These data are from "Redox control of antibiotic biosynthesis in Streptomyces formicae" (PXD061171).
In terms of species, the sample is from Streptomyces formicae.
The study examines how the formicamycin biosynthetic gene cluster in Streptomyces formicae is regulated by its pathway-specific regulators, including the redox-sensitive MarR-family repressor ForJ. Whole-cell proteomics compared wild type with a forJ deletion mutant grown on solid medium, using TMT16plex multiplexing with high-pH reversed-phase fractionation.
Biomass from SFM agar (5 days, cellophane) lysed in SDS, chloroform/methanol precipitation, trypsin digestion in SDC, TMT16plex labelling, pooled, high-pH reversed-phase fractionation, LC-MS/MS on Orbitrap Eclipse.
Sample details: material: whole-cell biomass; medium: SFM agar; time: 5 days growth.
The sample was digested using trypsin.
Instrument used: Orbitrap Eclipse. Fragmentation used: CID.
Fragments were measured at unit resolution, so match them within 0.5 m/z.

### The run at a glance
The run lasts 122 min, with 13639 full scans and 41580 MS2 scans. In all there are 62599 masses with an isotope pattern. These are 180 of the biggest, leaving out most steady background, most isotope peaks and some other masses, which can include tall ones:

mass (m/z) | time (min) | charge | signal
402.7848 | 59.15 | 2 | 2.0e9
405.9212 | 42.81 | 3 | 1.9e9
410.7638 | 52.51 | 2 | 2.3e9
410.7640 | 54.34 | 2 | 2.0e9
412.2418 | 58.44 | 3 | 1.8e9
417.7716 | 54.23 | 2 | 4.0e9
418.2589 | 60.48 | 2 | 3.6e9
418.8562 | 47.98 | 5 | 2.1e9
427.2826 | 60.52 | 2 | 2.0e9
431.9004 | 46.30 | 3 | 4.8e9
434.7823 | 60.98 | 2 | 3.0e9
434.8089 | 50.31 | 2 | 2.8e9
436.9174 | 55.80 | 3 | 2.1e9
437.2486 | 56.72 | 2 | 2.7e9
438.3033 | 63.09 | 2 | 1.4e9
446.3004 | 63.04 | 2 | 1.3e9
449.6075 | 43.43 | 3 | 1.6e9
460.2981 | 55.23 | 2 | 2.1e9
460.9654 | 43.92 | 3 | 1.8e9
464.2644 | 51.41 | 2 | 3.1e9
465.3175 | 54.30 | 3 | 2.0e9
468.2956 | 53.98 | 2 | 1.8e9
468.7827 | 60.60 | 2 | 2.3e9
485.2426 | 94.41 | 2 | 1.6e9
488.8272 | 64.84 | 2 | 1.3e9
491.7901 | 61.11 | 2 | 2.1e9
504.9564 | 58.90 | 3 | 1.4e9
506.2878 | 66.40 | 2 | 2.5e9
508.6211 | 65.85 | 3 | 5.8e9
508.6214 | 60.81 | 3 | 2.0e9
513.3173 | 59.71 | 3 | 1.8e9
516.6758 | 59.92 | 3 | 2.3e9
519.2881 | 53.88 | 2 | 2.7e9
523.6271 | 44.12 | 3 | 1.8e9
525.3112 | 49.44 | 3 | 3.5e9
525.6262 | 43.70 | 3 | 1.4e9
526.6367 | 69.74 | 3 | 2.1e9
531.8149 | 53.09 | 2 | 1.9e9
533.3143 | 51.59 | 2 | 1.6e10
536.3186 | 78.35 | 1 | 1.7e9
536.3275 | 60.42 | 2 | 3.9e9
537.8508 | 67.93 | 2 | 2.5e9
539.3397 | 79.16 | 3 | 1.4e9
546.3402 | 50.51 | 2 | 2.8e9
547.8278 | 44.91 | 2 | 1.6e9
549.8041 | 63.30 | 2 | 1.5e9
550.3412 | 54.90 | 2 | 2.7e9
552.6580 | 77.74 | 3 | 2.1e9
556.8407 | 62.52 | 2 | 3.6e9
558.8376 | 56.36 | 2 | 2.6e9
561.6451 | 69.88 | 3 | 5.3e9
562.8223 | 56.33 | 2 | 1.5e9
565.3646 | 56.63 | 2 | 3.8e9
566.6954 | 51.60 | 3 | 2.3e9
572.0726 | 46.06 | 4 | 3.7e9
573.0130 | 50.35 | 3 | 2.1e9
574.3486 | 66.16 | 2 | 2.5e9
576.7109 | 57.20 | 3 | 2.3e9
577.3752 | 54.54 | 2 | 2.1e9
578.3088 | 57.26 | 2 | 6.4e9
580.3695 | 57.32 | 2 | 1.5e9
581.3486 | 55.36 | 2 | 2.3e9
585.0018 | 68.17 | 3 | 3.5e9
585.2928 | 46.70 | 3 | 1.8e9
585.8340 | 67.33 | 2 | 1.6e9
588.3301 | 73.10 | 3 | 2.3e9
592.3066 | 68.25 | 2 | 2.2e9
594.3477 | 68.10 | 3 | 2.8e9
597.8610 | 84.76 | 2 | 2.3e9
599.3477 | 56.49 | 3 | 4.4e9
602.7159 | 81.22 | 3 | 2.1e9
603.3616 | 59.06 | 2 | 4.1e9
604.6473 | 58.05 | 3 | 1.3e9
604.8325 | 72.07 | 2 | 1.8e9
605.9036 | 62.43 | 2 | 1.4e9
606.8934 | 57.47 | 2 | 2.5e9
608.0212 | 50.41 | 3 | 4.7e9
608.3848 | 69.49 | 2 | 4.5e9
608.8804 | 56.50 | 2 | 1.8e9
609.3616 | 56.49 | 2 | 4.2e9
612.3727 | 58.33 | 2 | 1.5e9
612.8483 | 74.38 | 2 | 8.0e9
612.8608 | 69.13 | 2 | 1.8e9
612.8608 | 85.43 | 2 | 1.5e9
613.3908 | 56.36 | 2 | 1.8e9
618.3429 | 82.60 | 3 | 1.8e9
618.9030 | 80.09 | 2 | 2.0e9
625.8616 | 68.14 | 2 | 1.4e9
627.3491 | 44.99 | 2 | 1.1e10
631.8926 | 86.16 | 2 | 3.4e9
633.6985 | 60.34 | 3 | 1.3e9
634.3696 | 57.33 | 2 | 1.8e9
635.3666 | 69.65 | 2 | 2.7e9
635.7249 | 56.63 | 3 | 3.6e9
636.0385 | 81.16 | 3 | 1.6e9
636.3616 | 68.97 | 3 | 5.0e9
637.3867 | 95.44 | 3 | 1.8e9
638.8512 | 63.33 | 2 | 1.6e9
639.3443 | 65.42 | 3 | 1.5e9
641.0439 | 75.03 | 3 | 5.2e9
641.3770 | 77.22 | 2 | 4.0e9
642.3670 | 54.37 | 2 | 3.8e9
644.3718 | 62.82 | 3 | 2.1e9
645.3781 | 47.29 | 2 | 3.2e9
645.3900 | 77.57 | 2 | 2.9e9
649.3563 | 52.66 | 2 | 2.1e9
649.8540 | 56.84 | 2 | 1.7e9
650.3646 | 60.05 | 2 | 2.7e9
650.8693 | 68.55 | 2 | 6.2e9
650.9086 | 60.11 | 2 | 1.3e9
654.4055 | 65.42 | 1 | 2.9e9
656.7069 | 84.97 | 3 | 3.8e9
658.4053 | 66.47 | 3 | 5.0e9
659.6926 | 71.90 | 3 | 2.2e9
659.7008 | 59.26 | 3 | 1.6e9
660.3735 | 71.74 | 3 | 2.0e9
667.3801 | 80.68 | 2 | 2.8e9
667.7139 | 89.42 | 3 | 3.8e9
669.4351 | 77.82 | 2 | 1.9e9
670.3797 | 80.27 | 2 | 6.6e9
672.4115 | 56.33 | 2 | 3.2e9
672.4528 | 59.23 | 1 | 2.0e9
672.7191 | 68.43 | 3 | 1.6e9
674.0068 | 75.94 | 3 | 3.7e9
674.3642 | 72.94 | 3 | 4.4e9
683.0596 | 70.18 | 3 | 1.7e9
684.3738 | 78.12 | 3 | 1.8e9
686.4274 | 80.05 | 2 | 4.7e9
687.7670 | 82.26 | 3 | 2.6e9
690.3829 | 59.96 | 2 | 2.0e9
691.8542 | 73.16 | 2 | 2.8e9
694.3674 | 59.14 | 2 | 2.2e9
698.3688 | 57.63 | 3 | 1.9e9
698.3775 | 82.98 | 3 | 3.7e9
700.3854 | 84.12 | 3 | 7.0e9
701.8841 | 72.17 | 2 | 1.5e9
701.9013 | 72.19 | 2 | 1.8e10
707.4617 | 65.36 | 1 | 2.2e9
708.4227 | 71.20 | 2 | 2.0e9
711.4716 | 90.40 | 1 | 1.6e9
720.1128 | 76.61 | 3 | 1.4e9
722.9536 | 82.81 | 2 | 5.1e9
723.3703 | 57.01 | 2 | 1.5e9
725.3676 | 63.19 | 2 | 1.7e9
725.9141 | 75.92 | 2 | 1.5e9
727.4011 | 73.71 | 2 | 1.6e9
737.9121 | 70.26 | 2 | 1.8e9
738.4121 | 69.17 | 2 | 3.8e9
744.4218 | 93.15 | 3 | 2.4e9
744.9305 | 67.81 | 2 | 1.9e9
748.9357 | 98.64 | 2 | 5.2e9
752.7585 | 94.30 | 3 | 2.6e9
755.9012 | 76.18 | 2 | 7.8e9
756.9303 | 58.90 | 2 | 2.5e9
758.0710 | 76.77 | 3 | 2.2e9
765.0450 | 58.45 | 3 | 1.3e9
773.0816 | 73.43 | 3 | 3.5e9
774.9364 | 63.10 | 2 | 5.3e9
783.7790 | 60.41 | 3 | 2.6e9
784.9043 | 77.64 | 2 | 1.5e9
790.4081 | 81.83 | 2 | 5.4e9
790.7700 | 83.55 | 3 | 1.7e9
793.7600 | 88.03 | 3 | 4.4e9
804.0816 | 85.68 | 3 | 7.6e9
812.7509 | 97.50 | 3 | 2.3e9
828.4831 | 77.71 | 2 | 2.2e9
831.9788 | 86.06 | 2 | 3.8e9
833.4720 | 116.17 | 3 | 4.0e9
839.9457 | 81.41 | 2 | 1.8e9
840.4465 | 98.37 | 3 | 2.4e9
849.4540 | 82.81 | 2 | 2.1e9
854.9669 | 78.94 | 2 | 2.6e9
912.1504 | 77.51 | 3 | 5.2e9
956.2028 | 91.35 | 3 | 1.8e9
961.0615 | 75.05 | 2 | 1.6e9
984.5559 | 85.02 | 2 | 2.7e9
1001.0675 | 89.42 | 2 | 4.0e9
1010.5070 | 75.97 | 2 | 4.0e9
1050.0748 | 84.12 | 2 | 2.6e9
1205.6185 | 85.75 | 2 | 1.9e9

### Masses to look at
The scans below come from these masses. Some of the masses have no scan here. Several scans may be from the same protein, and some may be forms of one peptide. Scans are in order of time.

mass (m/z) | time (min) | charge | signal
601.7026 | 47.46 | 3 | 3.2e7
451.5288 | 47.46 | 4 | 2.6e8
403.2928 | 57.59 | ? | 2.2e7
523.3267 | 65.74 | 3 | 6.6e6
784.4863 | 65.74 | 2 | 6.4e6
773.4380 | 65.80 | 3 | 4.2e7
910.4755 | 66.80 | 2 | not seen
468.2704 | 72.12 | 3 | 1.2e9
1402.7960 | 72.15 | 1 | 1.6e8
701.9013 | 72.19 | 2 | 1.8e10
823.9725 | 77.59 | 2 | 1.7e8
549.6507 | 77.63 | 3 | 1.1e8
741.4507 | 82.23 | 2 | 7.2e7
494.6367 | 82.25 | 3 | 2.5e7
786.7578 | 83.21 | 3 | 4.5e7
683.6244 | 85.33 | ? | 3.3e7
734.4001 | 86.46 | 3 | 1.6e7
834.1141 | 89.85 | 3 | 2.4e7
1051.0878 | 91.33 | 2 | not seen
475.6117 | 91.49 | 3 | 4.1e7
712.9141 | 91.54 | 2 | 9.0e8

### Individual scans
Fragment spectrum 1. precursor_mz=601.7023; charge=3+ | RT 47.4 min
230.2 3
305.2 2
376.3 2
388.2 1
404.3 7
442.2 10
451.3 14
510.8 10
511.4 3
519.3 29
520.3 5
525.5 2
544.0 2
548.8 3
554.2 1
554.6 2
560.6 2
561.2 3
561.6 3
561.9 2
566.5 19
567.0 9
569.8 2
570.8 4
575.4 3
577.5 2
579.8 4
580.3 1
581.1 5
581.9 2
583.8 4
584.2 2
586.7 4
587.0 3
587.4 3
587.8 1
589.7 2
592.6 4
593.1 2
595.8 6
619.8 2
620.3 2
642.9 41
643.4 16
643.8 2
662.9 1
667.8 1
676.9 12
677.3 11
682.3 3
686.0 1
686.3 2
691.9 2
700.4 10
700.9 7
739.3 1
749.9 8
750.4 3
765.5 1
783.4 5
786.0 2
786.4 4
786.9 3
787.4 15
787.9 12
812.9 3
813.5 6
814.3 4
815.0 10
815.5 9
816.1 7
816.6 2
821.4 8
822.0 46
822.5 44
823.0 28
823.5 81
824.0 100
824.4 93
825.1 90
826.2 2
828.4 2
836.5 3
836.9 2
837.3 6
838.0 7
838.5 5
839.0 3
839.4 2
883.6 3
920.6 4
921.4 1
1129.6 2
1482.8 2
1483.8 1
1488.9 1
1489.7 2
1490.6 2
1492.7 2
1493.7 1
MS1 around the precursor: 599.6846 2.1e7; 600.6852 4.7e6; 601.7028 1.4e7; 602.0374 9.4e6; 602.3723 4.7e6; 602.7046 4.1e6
Call: (+304.21)-VDYTHK(+304.21)K(+304.21) [90%]
Protein: Elongation factor G (fusA, A0A291QDD4)
Identified fragments: 404.3 [b1+] | 442.2 [y2++] | 451.3 [y1+] | 510.8 [y3++] | 519.3 [b2+] | 520.3 [b2+ isotope] | 561.6 [y4++] | 642.9 [y5++] | 676.9 [b6++] | 682.3 [b3+] | 700.4 [y6++] | 783.4 [b4+] | 883.6 [y2+] | 920.6 [b5+] | 921.4 [b5+ isotope]

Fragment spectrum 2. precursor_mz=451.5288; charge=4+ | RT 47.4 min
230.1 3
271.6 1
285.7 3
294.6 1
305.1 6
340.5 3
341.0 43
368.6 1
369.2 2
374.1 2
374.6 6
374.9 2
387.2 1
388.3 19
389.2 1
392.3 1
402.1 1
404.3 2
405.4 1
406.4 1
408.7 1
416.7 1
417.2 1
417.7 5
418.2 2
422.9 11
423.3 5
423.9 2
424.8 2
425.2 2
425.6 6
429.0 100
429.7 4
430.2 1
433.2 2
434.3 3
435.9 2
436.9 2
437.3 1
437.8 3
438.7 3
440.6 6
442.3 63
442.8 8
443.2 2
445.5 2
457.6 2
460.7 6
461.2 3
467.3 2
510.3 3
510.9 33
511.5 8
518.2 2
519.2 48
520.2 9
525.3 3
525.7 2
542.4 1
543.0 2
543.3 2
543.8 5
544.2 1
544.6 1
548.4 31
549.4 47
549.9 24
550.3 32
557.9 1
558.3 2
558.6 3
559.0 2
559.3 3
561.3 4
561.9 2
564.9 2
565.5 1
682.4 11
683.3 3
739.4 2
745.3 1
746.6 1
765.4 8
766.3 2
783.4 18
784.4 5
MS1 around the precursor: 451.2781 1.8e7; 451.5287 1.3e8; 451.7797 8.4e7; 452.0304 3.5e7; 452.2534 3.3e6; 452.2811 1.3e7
Same neutral mass as scan 1, at another charge and at about the same time. Shared peaks include that scan's b2+, b3+, b4+, y2++, y3++ and y4++.
Call: (+304.21)-VDYTHK(+304.21)K(+304.21) [98%]
Protein: Elongation factor G (fusA, A0A291QDD4)
Identified fragments: 429.0 [y5+++] | 442.3 [y2++] | 460.7 [b5++] | 510.9 [y3++] | 519.2 [b2+] | 520.2 [b2+ isotope] | 561.3 [y4++] | 682.4 [b3+] | 683.3 [b3+ isotope] | 783.4 [b4+] | 784.4 [b4+ isotope]

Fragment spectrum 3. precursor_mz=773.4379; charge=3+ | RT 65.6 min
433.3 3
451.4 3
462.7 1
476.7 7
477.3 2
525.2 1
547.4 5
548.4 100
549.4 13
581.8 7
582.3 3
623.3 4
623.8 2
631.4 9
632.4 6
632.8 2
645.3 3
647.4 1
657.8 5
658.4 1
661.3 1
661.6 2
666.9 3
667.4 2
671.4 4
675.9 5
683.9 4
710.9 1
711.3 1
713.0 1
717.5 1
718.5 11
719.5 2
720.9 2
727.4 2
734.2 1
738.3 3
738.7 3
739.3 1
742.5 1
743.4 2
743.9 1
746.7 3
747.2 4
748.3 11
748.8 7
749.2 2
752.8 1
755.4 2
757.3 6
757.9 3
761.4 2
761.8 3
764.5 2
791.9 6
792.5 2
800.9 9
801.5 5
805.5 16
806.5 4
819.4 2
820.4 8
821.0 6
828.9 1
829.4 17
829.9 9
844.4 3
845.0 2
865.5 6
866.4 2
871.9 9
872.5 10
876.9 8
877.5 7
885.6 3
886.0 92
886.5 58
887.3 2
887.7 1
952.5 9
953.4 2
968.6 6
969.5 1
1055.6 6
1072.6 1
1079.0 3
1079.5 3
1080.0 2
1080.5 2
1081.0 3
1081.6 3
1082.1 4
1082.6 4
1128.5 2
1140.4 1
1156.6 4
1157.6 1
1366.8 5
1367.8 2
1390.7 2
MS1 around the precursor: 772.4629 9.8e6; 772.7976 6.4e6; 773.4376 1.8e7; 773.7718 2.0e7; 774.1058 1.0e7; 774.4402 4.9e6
Call: (+304.21)-GPTAPHSPLTSYSGIPK(+304.21) [99%]
Protein: chitinase (KY5_5494c, A0A291QFX2)
Identified fragments: 451.4 [y1+] | 476.7 [b7++] | 548.4 [y2+] | 549.4 [y2+ isotope] | 581.8 [b9++] | 631.4 [b4+] | 683.9 [y10++] | 718.5 [y4+] | 719.5 [y4+ isotope] | 748.3 [b12-H2O++] | 800.9 [b13++] | 805.5 [y5+] | 806.5 [y5+ isotope] | 820.4 [b14-H2O++] | 829.4 [b14++] | 865.5 [b6+] | 866.4 [b6+ isotope] | 886.0 [b15++] | 952.5 [b7+] | 953.4 [b7+ isotope] | 968.6 [y6+] | 969.5 [y6+ isotope] | 1055.6 [y7+] | 1156.6 [y8+] | 1157.6 [y8+ isotope] | 1366.8 [y10+] | 1367.8 [y10+ isotope]

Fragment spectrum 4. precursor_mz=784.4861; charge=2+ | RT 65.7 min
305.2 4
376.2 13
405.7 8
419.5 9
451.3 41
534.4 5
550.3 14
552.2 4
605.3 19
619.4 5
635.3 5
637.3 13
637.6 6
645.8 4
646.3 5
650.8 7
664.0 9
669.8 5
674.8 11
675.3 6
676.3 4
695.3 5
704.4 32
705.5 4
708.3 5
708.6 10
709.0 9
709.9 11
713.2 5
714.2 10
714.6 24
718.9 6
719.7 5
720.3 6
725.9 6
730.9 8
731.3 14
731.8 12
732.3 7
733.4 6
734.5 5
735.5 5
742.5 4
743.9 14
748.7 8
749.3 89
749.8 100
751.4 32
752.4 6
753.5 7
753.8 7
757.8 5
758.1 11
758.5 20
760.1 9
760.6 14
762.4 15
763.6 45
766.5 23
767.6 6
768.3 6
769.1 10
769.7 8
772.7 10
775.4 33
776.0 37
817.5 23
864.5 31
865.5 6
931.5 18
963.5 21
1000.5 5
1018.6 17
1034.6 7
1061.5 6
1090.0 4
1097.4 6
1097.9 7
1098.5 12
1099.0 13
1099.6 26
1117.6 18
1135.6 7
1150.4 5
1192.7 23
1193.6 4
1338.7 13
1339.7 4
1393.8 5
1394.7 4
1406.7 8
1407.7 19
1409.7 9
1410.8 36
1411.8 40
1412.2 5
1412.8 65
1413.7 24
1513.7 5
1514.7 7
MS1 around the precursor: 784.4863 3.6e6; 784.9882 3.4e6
Call: (+304.21)-AGTAVLNSVK(+304.21) [99%]
Protein: Elongation factor G (fusA, A0A291QDD4)
Identified fragments: 376.2 [b1+] | 451.3 [y1+] | 534.4 [b3+] | 550.3 [y2+] | 605.3 [b4+] | 619.4 [y3-H2O+] | 637.3 [y3+] | 704.4 [b5+] | 705.5 [b5+ isotope] | 751.4 [y4+] | 752.4 [y4+ isotope] | 775.4 [parent-H2O++] | 817.5 [b6+] | 864.5 [y5+] | 865.5 [y5+ isotope] | 931.5 [b7+] | 963.5 [y6+] | 1000.5 [b8-H2O+] | 1018.6 [b8+] | 1034.6 [y7+] | 1099.6 [b9-H2O+] | 1117.6 [b9+] | 1135.6 [y8+] | 1192.7 [y9+] | 1193.6 [y9+ isotope]

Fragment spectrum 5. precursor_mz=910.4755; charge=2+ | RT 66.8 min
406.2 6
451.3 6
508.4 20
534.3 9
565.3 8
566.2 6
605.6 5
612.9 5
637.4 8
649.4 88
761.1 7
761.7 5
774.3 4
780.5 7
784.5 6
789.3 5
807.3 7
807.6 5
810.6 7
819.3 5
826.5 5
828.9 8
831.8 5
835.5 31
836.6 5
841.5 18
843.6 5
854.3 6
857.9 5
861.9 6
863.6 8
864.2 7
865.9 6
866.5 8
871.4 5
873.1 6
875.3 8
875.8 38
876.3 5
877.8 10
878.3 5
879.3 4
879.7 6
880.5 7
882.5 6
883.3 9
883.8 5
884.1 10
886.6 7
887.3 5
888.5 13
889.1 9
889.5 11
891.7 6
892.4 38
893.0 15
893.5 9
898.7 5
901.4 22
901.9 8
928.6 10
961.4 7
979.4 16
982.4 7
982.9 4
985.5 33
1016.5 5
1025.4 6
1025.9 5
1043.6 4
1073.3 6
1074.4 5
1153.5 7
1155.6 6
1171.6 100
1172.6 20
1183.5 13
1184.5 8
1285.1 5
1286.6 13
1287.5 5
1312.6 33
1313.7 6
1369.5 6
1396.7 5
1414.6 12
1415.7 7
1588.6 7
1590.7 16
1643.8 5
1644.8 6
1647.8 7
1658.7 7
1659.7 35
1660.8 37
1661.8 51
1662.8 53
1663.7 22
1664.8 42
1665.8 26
Call: (+304.21)-TQDWGSGFEGK(+304.21) [99%]
Protein: chitinase (KY5_5494c, A0A291QFX2)
Identified fragments: 406.2 [b1+] | 451.3 [y1+] | 508.4 [y2+] | 534.3 [b2+] | 637.4 [y3+] | 649.4 [b3+] | 784.5 [y4+] | 835.5 [b4+] | 836.6 [b4+ isotope] | 841.5 [y5+] | 892.4 [b5+] | 901.4 [parent-H2O++] | 928.6 [y6+] | 961.4 [b6-H2O+] | 979.4 [b6+] | 985.5 [y7+] | 1153.5 [y8-H2O+] | 1171.6 [y8+] | 1172.6 [y8+ isotope] | 1183.5 [b8+] | 1184.5 [b8+ isotope] | 1286.6 [y9+] | 1287.5 [y9+ isotope] | 1312.6 [b9+] | 1313.7 [b9+ isotope] | 1396.7 [y10-H2O+] | 1414.6 [y10+] | 1415.7 [y10+ isotope]

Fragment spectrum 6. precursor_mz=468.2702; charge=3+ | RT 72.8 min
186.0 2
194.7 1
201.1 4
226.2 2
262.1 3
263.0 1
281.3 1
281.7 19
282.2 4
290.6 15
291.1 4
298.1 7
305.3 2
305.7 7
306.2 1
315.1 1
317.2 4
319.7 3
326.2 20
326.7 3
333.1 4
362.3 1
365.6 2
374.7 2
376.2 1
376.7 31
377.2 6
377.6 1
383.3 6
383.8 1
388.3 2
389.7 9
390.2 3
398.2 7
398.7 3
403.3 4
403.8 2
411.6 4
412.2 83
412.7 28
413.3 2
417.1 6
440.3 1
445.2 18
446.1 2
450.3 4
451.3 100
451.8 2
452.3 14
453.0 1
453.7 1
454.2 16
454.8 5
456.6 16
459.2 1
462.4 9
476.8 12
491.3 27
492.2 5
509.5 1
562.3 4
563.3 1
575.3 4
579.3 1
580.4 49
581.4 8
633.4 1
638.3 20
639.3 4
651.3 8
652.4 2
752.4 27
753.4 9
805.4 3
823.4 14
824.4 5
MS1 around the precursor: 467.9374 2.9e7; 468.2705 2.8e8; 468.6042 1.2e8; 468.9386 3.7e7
Call: (+304.21)-FGAWDAK(+304.21) [98%]
Protein: chitinase (KY5_5494c, A0A291QFX2)
Identified fragments: 290.6 [b3++] | 412.2 [y4++] | 451.3 [y1+] | 462.4 [parent-H2O+++] | 491.3 [b2-H2O+] | 492.2 [b2-H2O+ isotope] | 562.3 [b3-H2O+] | 563.3 [b3-H2O+ isotope] | 580.4 [b3+] | 581.4 [b3+ isotope] | 823.4 [y4+] | 824.4 [y4+ isotope]

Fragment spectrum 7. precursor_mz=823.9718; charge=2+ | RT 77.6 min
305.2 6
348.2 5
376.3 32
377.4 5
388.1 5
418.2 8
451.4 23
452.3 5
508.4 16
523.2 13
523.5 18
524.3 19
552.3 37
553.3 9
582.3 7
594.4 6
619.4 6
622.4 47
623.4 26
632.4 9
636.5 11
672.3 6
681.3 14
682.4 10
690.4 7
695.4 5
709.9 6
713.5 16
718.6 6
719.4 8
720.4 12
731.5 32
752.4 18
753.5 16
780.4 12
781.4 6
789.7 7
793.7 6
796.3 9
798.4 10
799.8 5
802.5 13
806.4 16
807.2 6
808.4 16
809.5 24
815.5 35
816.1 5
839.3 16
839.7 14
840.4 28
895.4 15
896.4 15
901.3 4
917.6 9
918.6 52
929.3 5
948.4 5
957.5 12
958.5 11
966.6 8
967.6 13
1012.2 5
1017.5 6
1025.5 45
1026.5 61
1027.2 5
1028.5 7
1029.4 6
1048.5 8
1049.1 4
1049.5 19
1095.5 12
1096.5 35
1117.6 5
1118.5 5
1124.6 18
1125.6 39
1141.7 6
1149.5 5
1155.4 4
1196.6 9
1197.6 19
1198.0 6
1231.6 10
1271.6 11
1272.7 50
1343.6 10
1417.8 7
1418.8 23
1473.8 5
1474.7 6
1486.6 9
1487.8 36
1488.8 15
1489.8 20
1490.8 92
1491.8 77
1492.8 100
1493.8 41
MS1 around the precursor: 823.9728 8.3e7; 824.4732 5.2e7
Call: (+304.21)-AFVWSAETK(+304.21) [99%]
Protein: Elongation factor G (fusA, A0A291QDD4)
Identified fragments: 376.3 [b1+] | 377.4 [b1+ isotope] | 451.4 [y1+] | 452.3 [y1+ isotope] | 523.5 [b2+] | 552.3 [y2+] | 553.3 [y2+ isotope] | 594.4 [a3+] | 622.4 [b3+] | 623.4 [b3+ isotope] | 636.5 [y8++] | 681.3 [y3+] | 752.4 [y4+] | 808.4 [b4+] | 895.4 [b5+] | 966.6 [b6+] | 1025.5 [y6+] | 1095.5 [b7+] | 1124.6 [y7+] | 1196.6 [b8+] | 1271.6 [y8+]

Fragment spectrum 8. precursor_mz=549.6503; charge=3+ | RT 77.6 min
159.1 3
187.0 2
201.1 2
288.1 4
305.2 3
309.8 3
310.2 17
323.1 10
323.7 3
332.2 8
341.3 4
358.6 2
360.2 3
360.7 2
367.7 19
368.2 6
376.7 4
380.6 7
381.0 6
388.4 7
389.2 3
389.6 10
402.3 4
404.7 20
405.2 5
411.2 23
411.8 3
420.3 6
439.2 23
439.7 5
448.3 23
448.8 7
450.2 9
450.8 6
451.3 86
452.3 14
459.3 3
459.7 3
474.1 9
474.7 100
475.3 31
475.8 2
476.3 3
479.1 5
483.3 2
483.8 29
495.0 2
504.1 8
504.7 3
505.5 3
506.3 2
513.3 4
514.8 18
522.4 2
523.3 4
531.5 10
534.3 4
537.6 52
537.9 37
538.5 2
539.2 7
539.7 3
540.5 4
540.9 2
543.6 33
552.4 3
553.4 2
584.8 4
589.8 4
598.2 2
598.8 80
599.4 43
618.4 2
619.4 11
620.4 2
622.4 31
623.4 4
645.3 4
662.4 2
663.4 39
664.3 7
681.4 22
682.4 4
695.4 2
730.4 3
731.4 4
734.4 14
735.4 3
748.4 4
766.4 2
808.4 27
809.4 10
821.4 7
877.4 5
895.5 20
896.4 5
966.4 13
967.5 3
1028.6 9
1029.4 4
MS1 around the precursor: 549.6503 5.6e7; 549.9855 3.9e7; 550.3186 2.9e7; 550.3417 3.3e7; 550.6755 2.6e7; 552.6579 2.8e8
Same neutral mass as scan 7, in a different charge state and at about the same time. The peaks in common include scan 7's b2+, b3+, b4+, b5+, b6+, y1+, y2+ and y3+.
Call: (+304.21)-AFVWSAETK(+304.21) [98%]
Protein: Elongation factor G (fusA, A0A291QDD4)
Identified fragments: 159.1 [immonium W] | 367.7 [y4-H2O++] | 376.7 [y4++] | 404.7 [b4++] | 411.2 [y5-H2O++] | 420.3 [y5++] | 439.2 [b5-H2O++] | 448.3 [b5++] | 451.3 [y1+] | 452.3 [y1+ isotope] | 474.7 [b6-H2O++] | 483.8 [b6++] | 513.3 [y6++] | 523.3 [b2+] | 534.3 [y2-H2O+] | 543.6 [parent-H2O+++] | 552.4 [y2+] | 598.8 [b8++] | 622.4 [b3+] | 623.4 [b3+ isotope] | 663.4 [y3-H2O+] | 664.3 [y3-H2O+ isotope] | 681.4 [y3+] | 682.4 [y3+ isotope] | 734.4 [y4-H2O+] | 808.4 [b4+] | 809.4 [b4+ isotope] | 895.5 [b5+] | 896.4 [b5+ isotope] | 966.4 [b6+] | 967.5 [b6+ isotope]

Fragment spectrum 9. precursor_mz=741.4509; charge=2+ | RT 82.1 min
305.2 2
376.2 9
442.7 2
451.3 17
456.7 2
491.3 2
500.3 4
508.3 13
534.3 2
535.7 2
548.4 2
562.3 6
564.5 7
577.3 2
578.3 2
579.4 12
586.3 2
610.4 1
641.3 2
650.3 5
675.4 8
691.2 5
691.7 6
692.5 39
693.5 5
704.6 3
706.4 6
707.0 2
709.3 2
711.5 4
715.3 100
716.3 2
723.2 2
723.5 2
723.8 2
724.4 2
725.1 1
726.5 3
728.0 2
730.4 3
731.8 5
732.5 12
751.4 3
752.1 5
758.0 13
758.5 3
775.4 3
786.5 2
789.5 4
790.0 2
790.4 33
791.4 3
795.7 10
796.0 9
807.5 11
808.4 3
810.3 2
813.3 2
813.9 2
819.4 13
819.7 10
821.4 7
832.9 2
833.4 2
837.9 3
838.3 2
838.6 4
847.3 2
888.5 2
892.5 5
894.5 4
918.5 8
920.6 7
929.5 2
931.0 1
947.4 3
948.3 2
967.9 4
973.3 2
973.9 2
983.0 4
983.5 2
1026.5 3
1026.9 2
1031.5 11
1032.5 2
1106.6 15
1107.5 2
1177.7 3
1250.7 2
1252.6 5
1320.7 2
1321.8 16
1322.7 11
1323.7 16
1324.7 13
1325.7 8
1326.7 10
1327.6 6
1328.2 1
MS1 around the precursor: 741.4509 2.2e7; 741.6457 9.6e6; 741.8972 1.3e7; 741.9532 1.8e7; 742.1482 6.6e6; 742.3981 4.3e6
Call: (+304.21)-AWLDGALK(+304.21) [99%]
Protein: Purple acid phosphatase (KY5_7329, A0A291QLD8)
Identified fragments: 376.2 [b1+] | 451.3 [y1+] | 562.3 [b2+] | 564.5 [y2+] | 675.4 [b3+] | 692.5 [y4+] | 693.5 [y4+ isotope] | 732.5 [parent-H2O++] | 789.5 [y5-H2O+] | 790.4 [b4+] | 791.4 [b4+ isotope] | 807.5 [y5+] | 808.4 [y5+ isotope] | 918.5 [b6+] | 920.6 [y6+] | 1031.5 [b7+] | 1032.5 [b7+ isotope] | 1106.6 [y7+] | 1107.5 [y7+ isotope]

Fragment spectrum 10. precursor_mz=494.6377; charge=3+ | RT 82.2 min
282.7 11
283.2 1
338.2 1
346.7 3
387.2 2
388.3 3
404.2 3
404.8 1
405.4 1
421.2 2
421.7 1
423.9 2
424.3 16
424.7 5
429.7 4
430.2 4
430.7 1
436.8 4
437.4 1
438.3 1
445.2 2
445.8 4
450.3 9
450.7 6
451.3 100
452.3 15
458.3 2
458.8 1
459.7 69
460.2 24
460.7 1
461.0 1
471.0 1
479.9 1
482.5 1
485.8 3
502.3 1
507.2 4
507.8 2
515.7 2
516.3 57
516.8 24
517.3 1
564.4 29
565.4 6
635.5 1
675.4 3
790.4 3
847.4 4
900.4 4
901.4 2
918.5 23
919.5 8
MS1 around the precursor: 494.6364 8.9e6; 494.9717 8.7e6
The same neutral mass as scan 9, at another charge and at about the same time. The peaks in common include that scan's b3+, b4+, b6+, y1+ and y2+.
Call: (+304.21)-AWLDGALK(+304.21) [99%]
Protein: Purple acid phosphatase (KY5_7329, A0A291QLD8)
Identified fragments: 282.7 [y2++] | 346.7 [y4++] | 404.2 [y5++] | 424.3 [b5++] | 450.7 [b6-H2O++] | 451.3 [y1+] | 452.3 [y1+ isotope] | 459.7 [b6++] | 507.2 [b7-H2O++] | 516.3 [b7++] | 564.4 [y2+] | 565.4 [y2+ isotope] | 675.4 [b3+] | 790.4 [b4+] | 847.4 [b5+] | 900.4 [b6-H2O+] | 901.4 [b6-H2O+ isotope] | 918.5 [b6+] | 919.5 [b6+ isotope]

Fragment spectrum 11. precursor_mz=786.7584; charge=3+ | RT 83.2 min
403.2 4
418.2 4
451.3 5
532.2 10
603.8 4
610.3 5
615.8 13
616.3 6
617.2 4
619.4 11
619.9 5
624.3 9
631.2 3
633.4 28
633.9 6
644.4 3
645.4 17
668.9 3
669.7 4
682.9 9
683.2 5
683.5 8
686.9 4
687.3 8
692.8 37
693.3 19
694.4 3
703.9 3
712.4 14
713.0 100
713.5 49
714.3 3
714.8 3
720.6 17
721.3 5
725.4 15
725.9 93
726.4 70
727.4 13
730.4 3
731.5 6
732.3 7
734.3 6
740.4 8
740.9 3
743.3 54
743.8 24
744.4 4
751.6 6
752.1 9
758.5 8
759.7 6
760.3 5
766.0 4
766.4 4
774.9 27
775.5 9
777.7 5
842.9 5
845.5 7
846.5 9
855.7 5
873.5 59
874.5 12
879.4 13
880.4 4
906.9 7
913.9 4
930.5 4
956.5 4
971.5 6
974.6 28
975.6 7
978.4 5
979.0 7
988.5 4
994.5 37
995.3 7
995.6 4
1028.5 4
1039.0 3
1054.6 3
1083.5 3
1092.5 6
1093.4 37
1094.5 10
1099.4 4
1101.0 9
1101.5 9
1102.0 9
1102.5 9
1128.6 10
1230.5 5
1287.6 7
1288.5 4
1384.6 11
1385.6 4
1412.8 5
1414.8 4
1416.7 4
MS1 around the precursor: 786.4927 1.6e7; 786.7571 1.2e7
Call: (+304.21)-INIIDTPGHVDFTVEVER [99%]
Protein: Elongation factor G (fusA, A0A291QDD4)
Identified fragments: 403.2 [y3+] | 418.2 [b1+] | 532.2 [y4+] | 615.8 [y10++] | 624.3 [b9-H2O++] | 631.2 [y5+] | 633.4 [b9++] | 644.4 [y11++] | 645.4 [b3+] | 682.9 [b10++] | 692.8 [y12++] | 732.3 [y6+] | 740.4 [b11++] | 743.3 [y13++] | 758.5 [b4+] | 873.5 [b5+] | 874.5 [b5+ isotope] | 879.4 [y7+] | 880.4 [y7+ isotope] | 956.5 [b6-H2O+] | 974.6 [b6+] | 975.6 [b6+ isotope] | 994.5 [y8+] | 1054.6 [b7-NH3+] | 1093.4 [y9+] | 1094.5 [y9+ isotope] | 1128.6 [b8+] | 1230.5 [y10+] | 1287.6 [y11+] | 1288.5 [y11+ isotope] | 1384.6 [y12+] | 1385.6 [y12+ isotope]

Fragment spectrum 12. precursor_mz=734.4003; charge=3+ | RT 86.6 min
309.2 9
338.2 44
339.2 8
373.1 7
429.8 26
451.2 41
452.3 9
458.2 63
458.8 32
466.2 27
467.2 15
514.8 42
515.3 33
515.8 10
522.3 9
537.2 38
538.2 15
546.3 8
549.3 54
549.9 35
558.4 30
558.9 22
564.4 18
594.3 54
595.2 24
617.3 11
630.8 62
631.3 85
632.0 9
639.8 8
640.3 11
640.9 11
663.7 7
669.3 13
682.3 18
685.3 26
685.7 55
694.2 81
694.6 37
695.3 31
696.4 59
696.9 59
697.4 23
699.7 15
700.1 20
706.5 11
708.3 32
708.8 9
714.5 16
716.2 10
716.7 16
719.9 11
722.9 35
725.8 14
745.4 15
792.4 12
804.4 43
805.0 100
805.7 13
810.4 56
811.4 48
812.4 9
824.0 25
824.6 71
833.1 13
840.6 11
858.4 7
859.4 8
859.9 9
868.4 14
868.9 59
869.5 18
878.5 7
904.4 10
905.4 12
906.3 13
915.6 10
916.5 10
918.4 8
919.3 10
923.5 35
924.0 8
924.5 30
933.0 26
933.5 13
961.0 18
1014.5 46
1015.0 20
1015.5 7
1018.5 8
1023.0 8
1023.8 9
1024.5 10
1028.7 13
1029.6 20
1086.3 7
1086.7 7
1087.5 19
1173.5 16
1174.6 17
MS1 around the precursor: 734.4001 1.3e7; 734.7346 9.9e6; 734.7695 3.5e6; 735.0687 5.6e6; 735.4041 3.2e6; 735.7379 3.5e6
Call: (+304.21)-AVAAQLGLSYLDTGAQYR [90%]
Protein: Cytidylate kinase (cmk, A0A291Q5A8)
Identified fragments: 338.2 [y2+] | 373.1 [b5++] | 466.2 [y3+] | 537.2 [y4+] | 538.2 [y4+ isotope] | 546.3 [b3+] | 549.3 [b9-H2O++] | 558.4 [b9++] | 594.3 [y5+] | 595.2 [y5+ isotope] | 639.8 [b10++] | 695.3 [y6+] | 696.4 [b11++] | 792.4 [y7-H2O+] | 804.4 [b13++] | 810.4 [y7+] | 833.1 [b14++] | 840.6 [b6-H2O+] | 858.4 [b6+] | 868.9 [b15++] | 915.6 [b7+] | 923.5 [y8+] | 1014.5 [b17++] | 1028.7 [b8+] | 1086.7 [y9+] | 1173.5 [y10+]

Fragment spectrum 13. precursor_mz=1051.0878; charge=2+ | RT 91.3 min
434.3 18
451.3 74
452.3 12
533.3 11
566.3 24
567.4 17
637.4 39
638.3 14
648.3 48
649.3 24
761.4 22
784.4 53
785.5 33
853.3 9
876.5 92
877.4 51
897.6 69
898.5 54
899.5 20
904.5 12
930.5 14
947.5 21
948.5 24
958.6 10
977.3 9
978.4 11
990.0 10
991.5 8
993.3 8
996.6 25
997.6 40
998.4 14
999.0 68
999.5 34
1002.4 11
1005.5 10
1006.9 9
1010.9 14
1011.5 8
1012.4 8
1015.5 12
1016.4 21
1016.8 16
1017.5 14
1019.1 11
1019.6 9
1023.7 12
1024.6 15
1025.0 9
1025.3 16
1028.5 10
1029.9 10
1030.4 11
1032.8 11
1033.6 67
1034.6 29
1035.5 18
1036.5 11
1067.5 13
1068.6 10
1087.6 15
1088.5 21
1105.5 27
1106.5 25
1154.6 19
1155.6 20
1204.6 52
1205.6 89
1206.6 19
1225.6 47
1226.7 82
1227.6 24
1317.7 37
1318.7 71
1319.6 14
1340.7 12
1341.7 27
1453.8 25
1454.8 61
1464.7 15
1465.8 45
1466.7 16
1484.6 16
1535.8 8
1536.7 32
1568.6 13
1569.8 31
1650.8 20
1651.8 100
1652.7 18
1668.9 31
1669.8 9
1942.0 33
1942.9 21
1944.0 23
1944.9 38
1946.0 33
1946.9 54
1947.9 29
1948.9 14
Call: (+304.21)-EVDLDASAVLFADK(+304.21) [99%]
Protein: Tellurium resistance protein TerD (KY5_1896c, A0A291Q650)
Identified fragments: 434.3 [b1+] | 451.3 [y1+] | 452.3 [y1+ isotope] | 533.3 [b2+] | 566.3 [y2+] | 637.4 [y3+] | 638.3 [y3+ isotope] | 648.3 [b3+] | 649.3 [b3+ isotope] | 761.4 [b4+] | 784.4 [y4+] | 785.5 [y4+ isotope] | 876.5 [b5+] | 877.4 [b5+ isotope] | 897.6 [y5+] | 947.5 [b6+] | 996.6 [y6+] | 1067.5 [y7+] | 1068.6 [y7+ isotope] | 1087.6 [b8-H2O+] | 1105.5 [b8+] | 1154.6 [y8+] | 1204.6 [b9+] | 1225.6 [y9+] | 1317.7 [b10+] | 1340.7 [y10+] | 1453.8 [y11+] | 1464.7 [b11+] | 1535.8 [b12+] | 1650.8 [b13+]

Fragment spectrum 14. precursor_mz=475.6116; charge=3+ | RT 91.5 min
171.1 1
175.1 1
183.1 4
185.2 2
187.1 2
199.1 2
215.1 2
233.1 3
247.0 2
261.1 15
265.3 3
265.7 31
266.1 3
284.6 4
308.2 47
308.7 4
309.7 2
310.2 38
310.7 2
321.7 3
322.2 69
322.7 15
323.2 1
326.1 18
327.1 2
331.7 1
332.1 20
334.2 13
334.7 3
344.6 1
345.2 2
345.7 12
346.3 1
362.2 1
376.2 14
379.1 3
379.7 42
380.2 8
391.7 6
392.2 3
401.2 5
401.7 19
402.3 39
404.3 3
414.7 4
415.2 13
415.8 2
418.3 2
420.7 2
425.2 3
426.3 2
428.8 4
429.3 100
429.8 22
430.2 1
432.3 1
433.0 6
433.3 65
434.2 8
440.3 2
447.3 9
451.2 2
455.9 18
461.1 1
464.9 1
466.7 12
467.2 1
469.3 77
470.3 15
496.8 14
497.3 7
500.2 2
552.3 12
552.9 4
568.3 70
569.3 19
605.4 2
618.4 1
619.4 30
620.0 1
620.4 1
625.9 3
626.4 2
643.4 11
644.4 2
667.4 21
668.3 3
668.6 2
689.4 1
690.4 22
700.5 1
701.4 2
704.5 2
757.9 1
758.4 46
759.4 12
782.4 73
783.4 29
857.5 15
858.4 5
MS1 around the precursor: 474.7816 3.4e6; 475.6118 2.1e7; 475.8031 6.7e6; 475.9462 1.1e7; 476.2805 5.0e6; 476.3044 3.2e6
Call: (+304.21)-QPLDVVFFR [99%]
Protein: Tellurium resistance protein TerD (KY5_1896c, A0A291Q650)
Identified fragments: 284.6 [y4++] | 322.2 [y2+] | 334.2 [y5++] | 379.7 [b4++] | 391.7 [y6++] | 429.3 [b5++] | 433.3 [b1+] | 434.2 [b1+ isotope] | 469.3 [y3+] | 470.3 [y3+ isotope] | 496.8 [y8++] | 552.3 [b7++] | 568.3 [y4+] | 569.3 [y4+ isotope] | 625.9 [b8++] | 643.4 [b3+] | 644.4 [b3+ isotope] | 667.4 [y5+] | 668.3 [y5+ isotope] | 758.4 [b4+] | 759.4 [b4+ isotope] | 782.4 [y6+] | 783.4 [y6+ isotope] | 857.5 [b5+] | 858.4 [b5+ isotope]

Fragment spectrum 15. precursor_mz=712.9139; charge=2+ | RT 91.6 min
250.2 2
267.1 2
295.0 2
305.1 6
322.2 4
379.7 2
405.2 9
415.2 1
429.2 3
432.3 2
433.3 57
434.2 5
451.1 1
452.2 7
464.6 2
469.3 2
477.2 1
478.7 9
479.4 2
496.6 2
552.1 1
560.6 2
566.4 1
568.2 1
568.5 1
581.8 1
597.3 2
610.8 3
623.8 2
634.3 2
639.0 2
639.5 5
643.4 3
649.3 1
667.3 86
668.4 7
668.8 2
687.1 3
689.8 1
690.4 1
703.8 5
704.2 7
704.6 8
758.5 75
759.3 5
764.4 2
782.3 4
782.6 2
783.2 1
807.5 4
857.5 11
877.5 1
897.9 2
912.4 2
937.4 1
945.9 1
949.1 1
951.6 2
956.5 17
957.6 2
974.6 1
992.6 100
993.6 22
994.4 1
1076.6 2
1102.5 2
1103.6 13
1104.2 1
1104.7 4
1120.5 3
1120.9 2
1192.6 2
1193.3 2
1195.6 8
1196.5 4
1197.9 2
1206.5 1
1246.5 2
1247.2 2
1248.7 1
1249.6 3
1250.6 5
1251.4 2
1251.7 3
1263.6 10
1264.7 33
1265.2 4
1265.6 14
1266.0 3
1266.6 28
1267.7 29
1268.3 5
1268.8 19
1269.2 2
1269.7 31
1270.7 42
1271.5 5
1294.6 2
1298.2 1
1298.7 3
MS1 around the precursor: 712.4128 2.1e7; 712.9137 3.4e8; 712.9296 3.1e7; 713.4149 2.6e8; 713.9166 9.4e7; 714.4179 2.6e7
The same neutral mass as scan 14, in a different charge state and at about the same time. Shared peaks include that scan's b1+, b3+, b4+, b5+, y2+, y3+ and y5+.
Call: (+304.21)-QPLDVVFFR [99%]
Protein: Tellurium resistance protein TerD (KY5_1896c, A0A291Q650)
Identified fragments: 305.1 [y2-NH3+] | 322.2 [y2+] | 405.2 [a1+] | 433.3 [b1+] | 434.2 [b1+ isotope] | 452.2 [y3-NH3+] | 469.3 [y3+] | 643.4 [b3+] | 667.3 [y5+] | 668.4 [y5+ isotope] | 758.5 [b4+] | 759.3 [b4+ isotope] | 857.5 [b5+] | 956.5 [b6+] | 957.6 [b6+ isotope] | 992.6 [y8+] | 993.6 [y8+ isotope] | 1103.6 [b7+] | 1250.6 [b8+]

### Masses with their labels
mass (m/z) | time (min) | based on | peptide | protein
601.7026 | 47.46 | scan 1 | (+304.21)-VDYTHK(+304.21)K(+304.21) | fusA
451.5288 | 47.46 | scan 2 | (+304.21)-VDYTHK(+304.21)K(+304.21) | fusA
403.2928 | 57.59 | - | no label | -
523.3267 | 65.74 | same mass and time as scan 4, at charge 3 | (+304.21)-AGTAVLNSVK(+304.21) | fusA
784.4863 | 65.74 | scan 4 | (+304.21)-AGTAVLNSVK(+304.21) | fusA
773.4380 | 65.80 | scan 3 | (+304.21)-GPTAPHSPLTSYSGIPK(+304.21) | chitinase (A0A291QFX2)
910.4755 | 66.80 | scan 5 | (+304.21)-TQDWGSGFEGK(+304.21) | chitinase (A0A291QFX2)
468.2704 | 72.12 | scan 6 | (+304.21)-FGAWDAK(+304.21) | chitinase (A0A291QFX2)
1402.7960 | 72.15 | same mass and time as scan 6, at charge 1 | (+304.21)-FGAWDAK(+304.21) | chitinase (A0A291QFX2)
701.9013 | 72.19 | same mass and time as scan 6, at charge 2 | (+304.21)-FGAWDAK(+304.21) | chitinase (A0A291QFX2)
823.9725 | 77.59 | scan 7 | (+304.21)-AFVWSAETK(+304.21) | fusA
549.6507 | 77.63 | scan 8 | (+304.21)-AFVWSAETK(+304.21) | fusA
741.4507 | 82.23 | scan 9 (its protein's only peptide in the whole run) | (+304.21)-AWLDGALK(+304.21) | Purple acid phosphatase (A0A291QLD8) (rests on one peptide)
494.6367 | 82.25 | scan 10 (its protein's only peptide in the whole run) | (+304.21)-AWLDGALK(+304.21) | Purple acid phosphatase (A0A291QLD8) (rests on one peptide)
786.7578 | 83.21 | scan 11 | (+304.21)-INIIDTPGHVDFTVEVER | fusA
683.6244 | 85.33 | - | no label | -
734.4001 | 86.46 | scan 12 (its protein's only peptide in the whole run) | (+304.21)-AVAAQLGLSYLDTGAQYR | cmk (rests on one peptide)
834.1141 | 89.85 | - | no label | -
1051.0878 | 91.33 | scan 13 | (+304.21)-EVDLDASAVLFADK(+304.21) | Tellurium resistance protein TerD (A0A291Q650)
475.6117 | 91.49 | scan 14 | (+304.21)-QPLDVVFFR | Tellurium resistance protein TerD (A0A291Q650)
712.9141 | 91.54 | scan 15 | (+304.21)-QPLDVVFFR | Tellurium resistance protein TerD (A0A291Q650)

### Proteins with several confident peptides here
- Scans 1, 2, 4, 7, 8 and 11: 4 peptides of Elongation factor G (fusA, A0A291QDD4). These scans cover residues 82-99, 188-196, 350-359 and 506-512 of its 708 residues.
- Scans 3, 5 and 6: 3 peptides of chitinase (KY5_5494c, A0A291QFX2). These scans cover residues 57-67 and 468-491 of its 623 residues.
- Scans 13, 14 and 15: 2 peptides of Tellurium resistance protein TerD (KY5_1896c, A0A291Q650). These scans cover residues 45-67 of its 192 residues.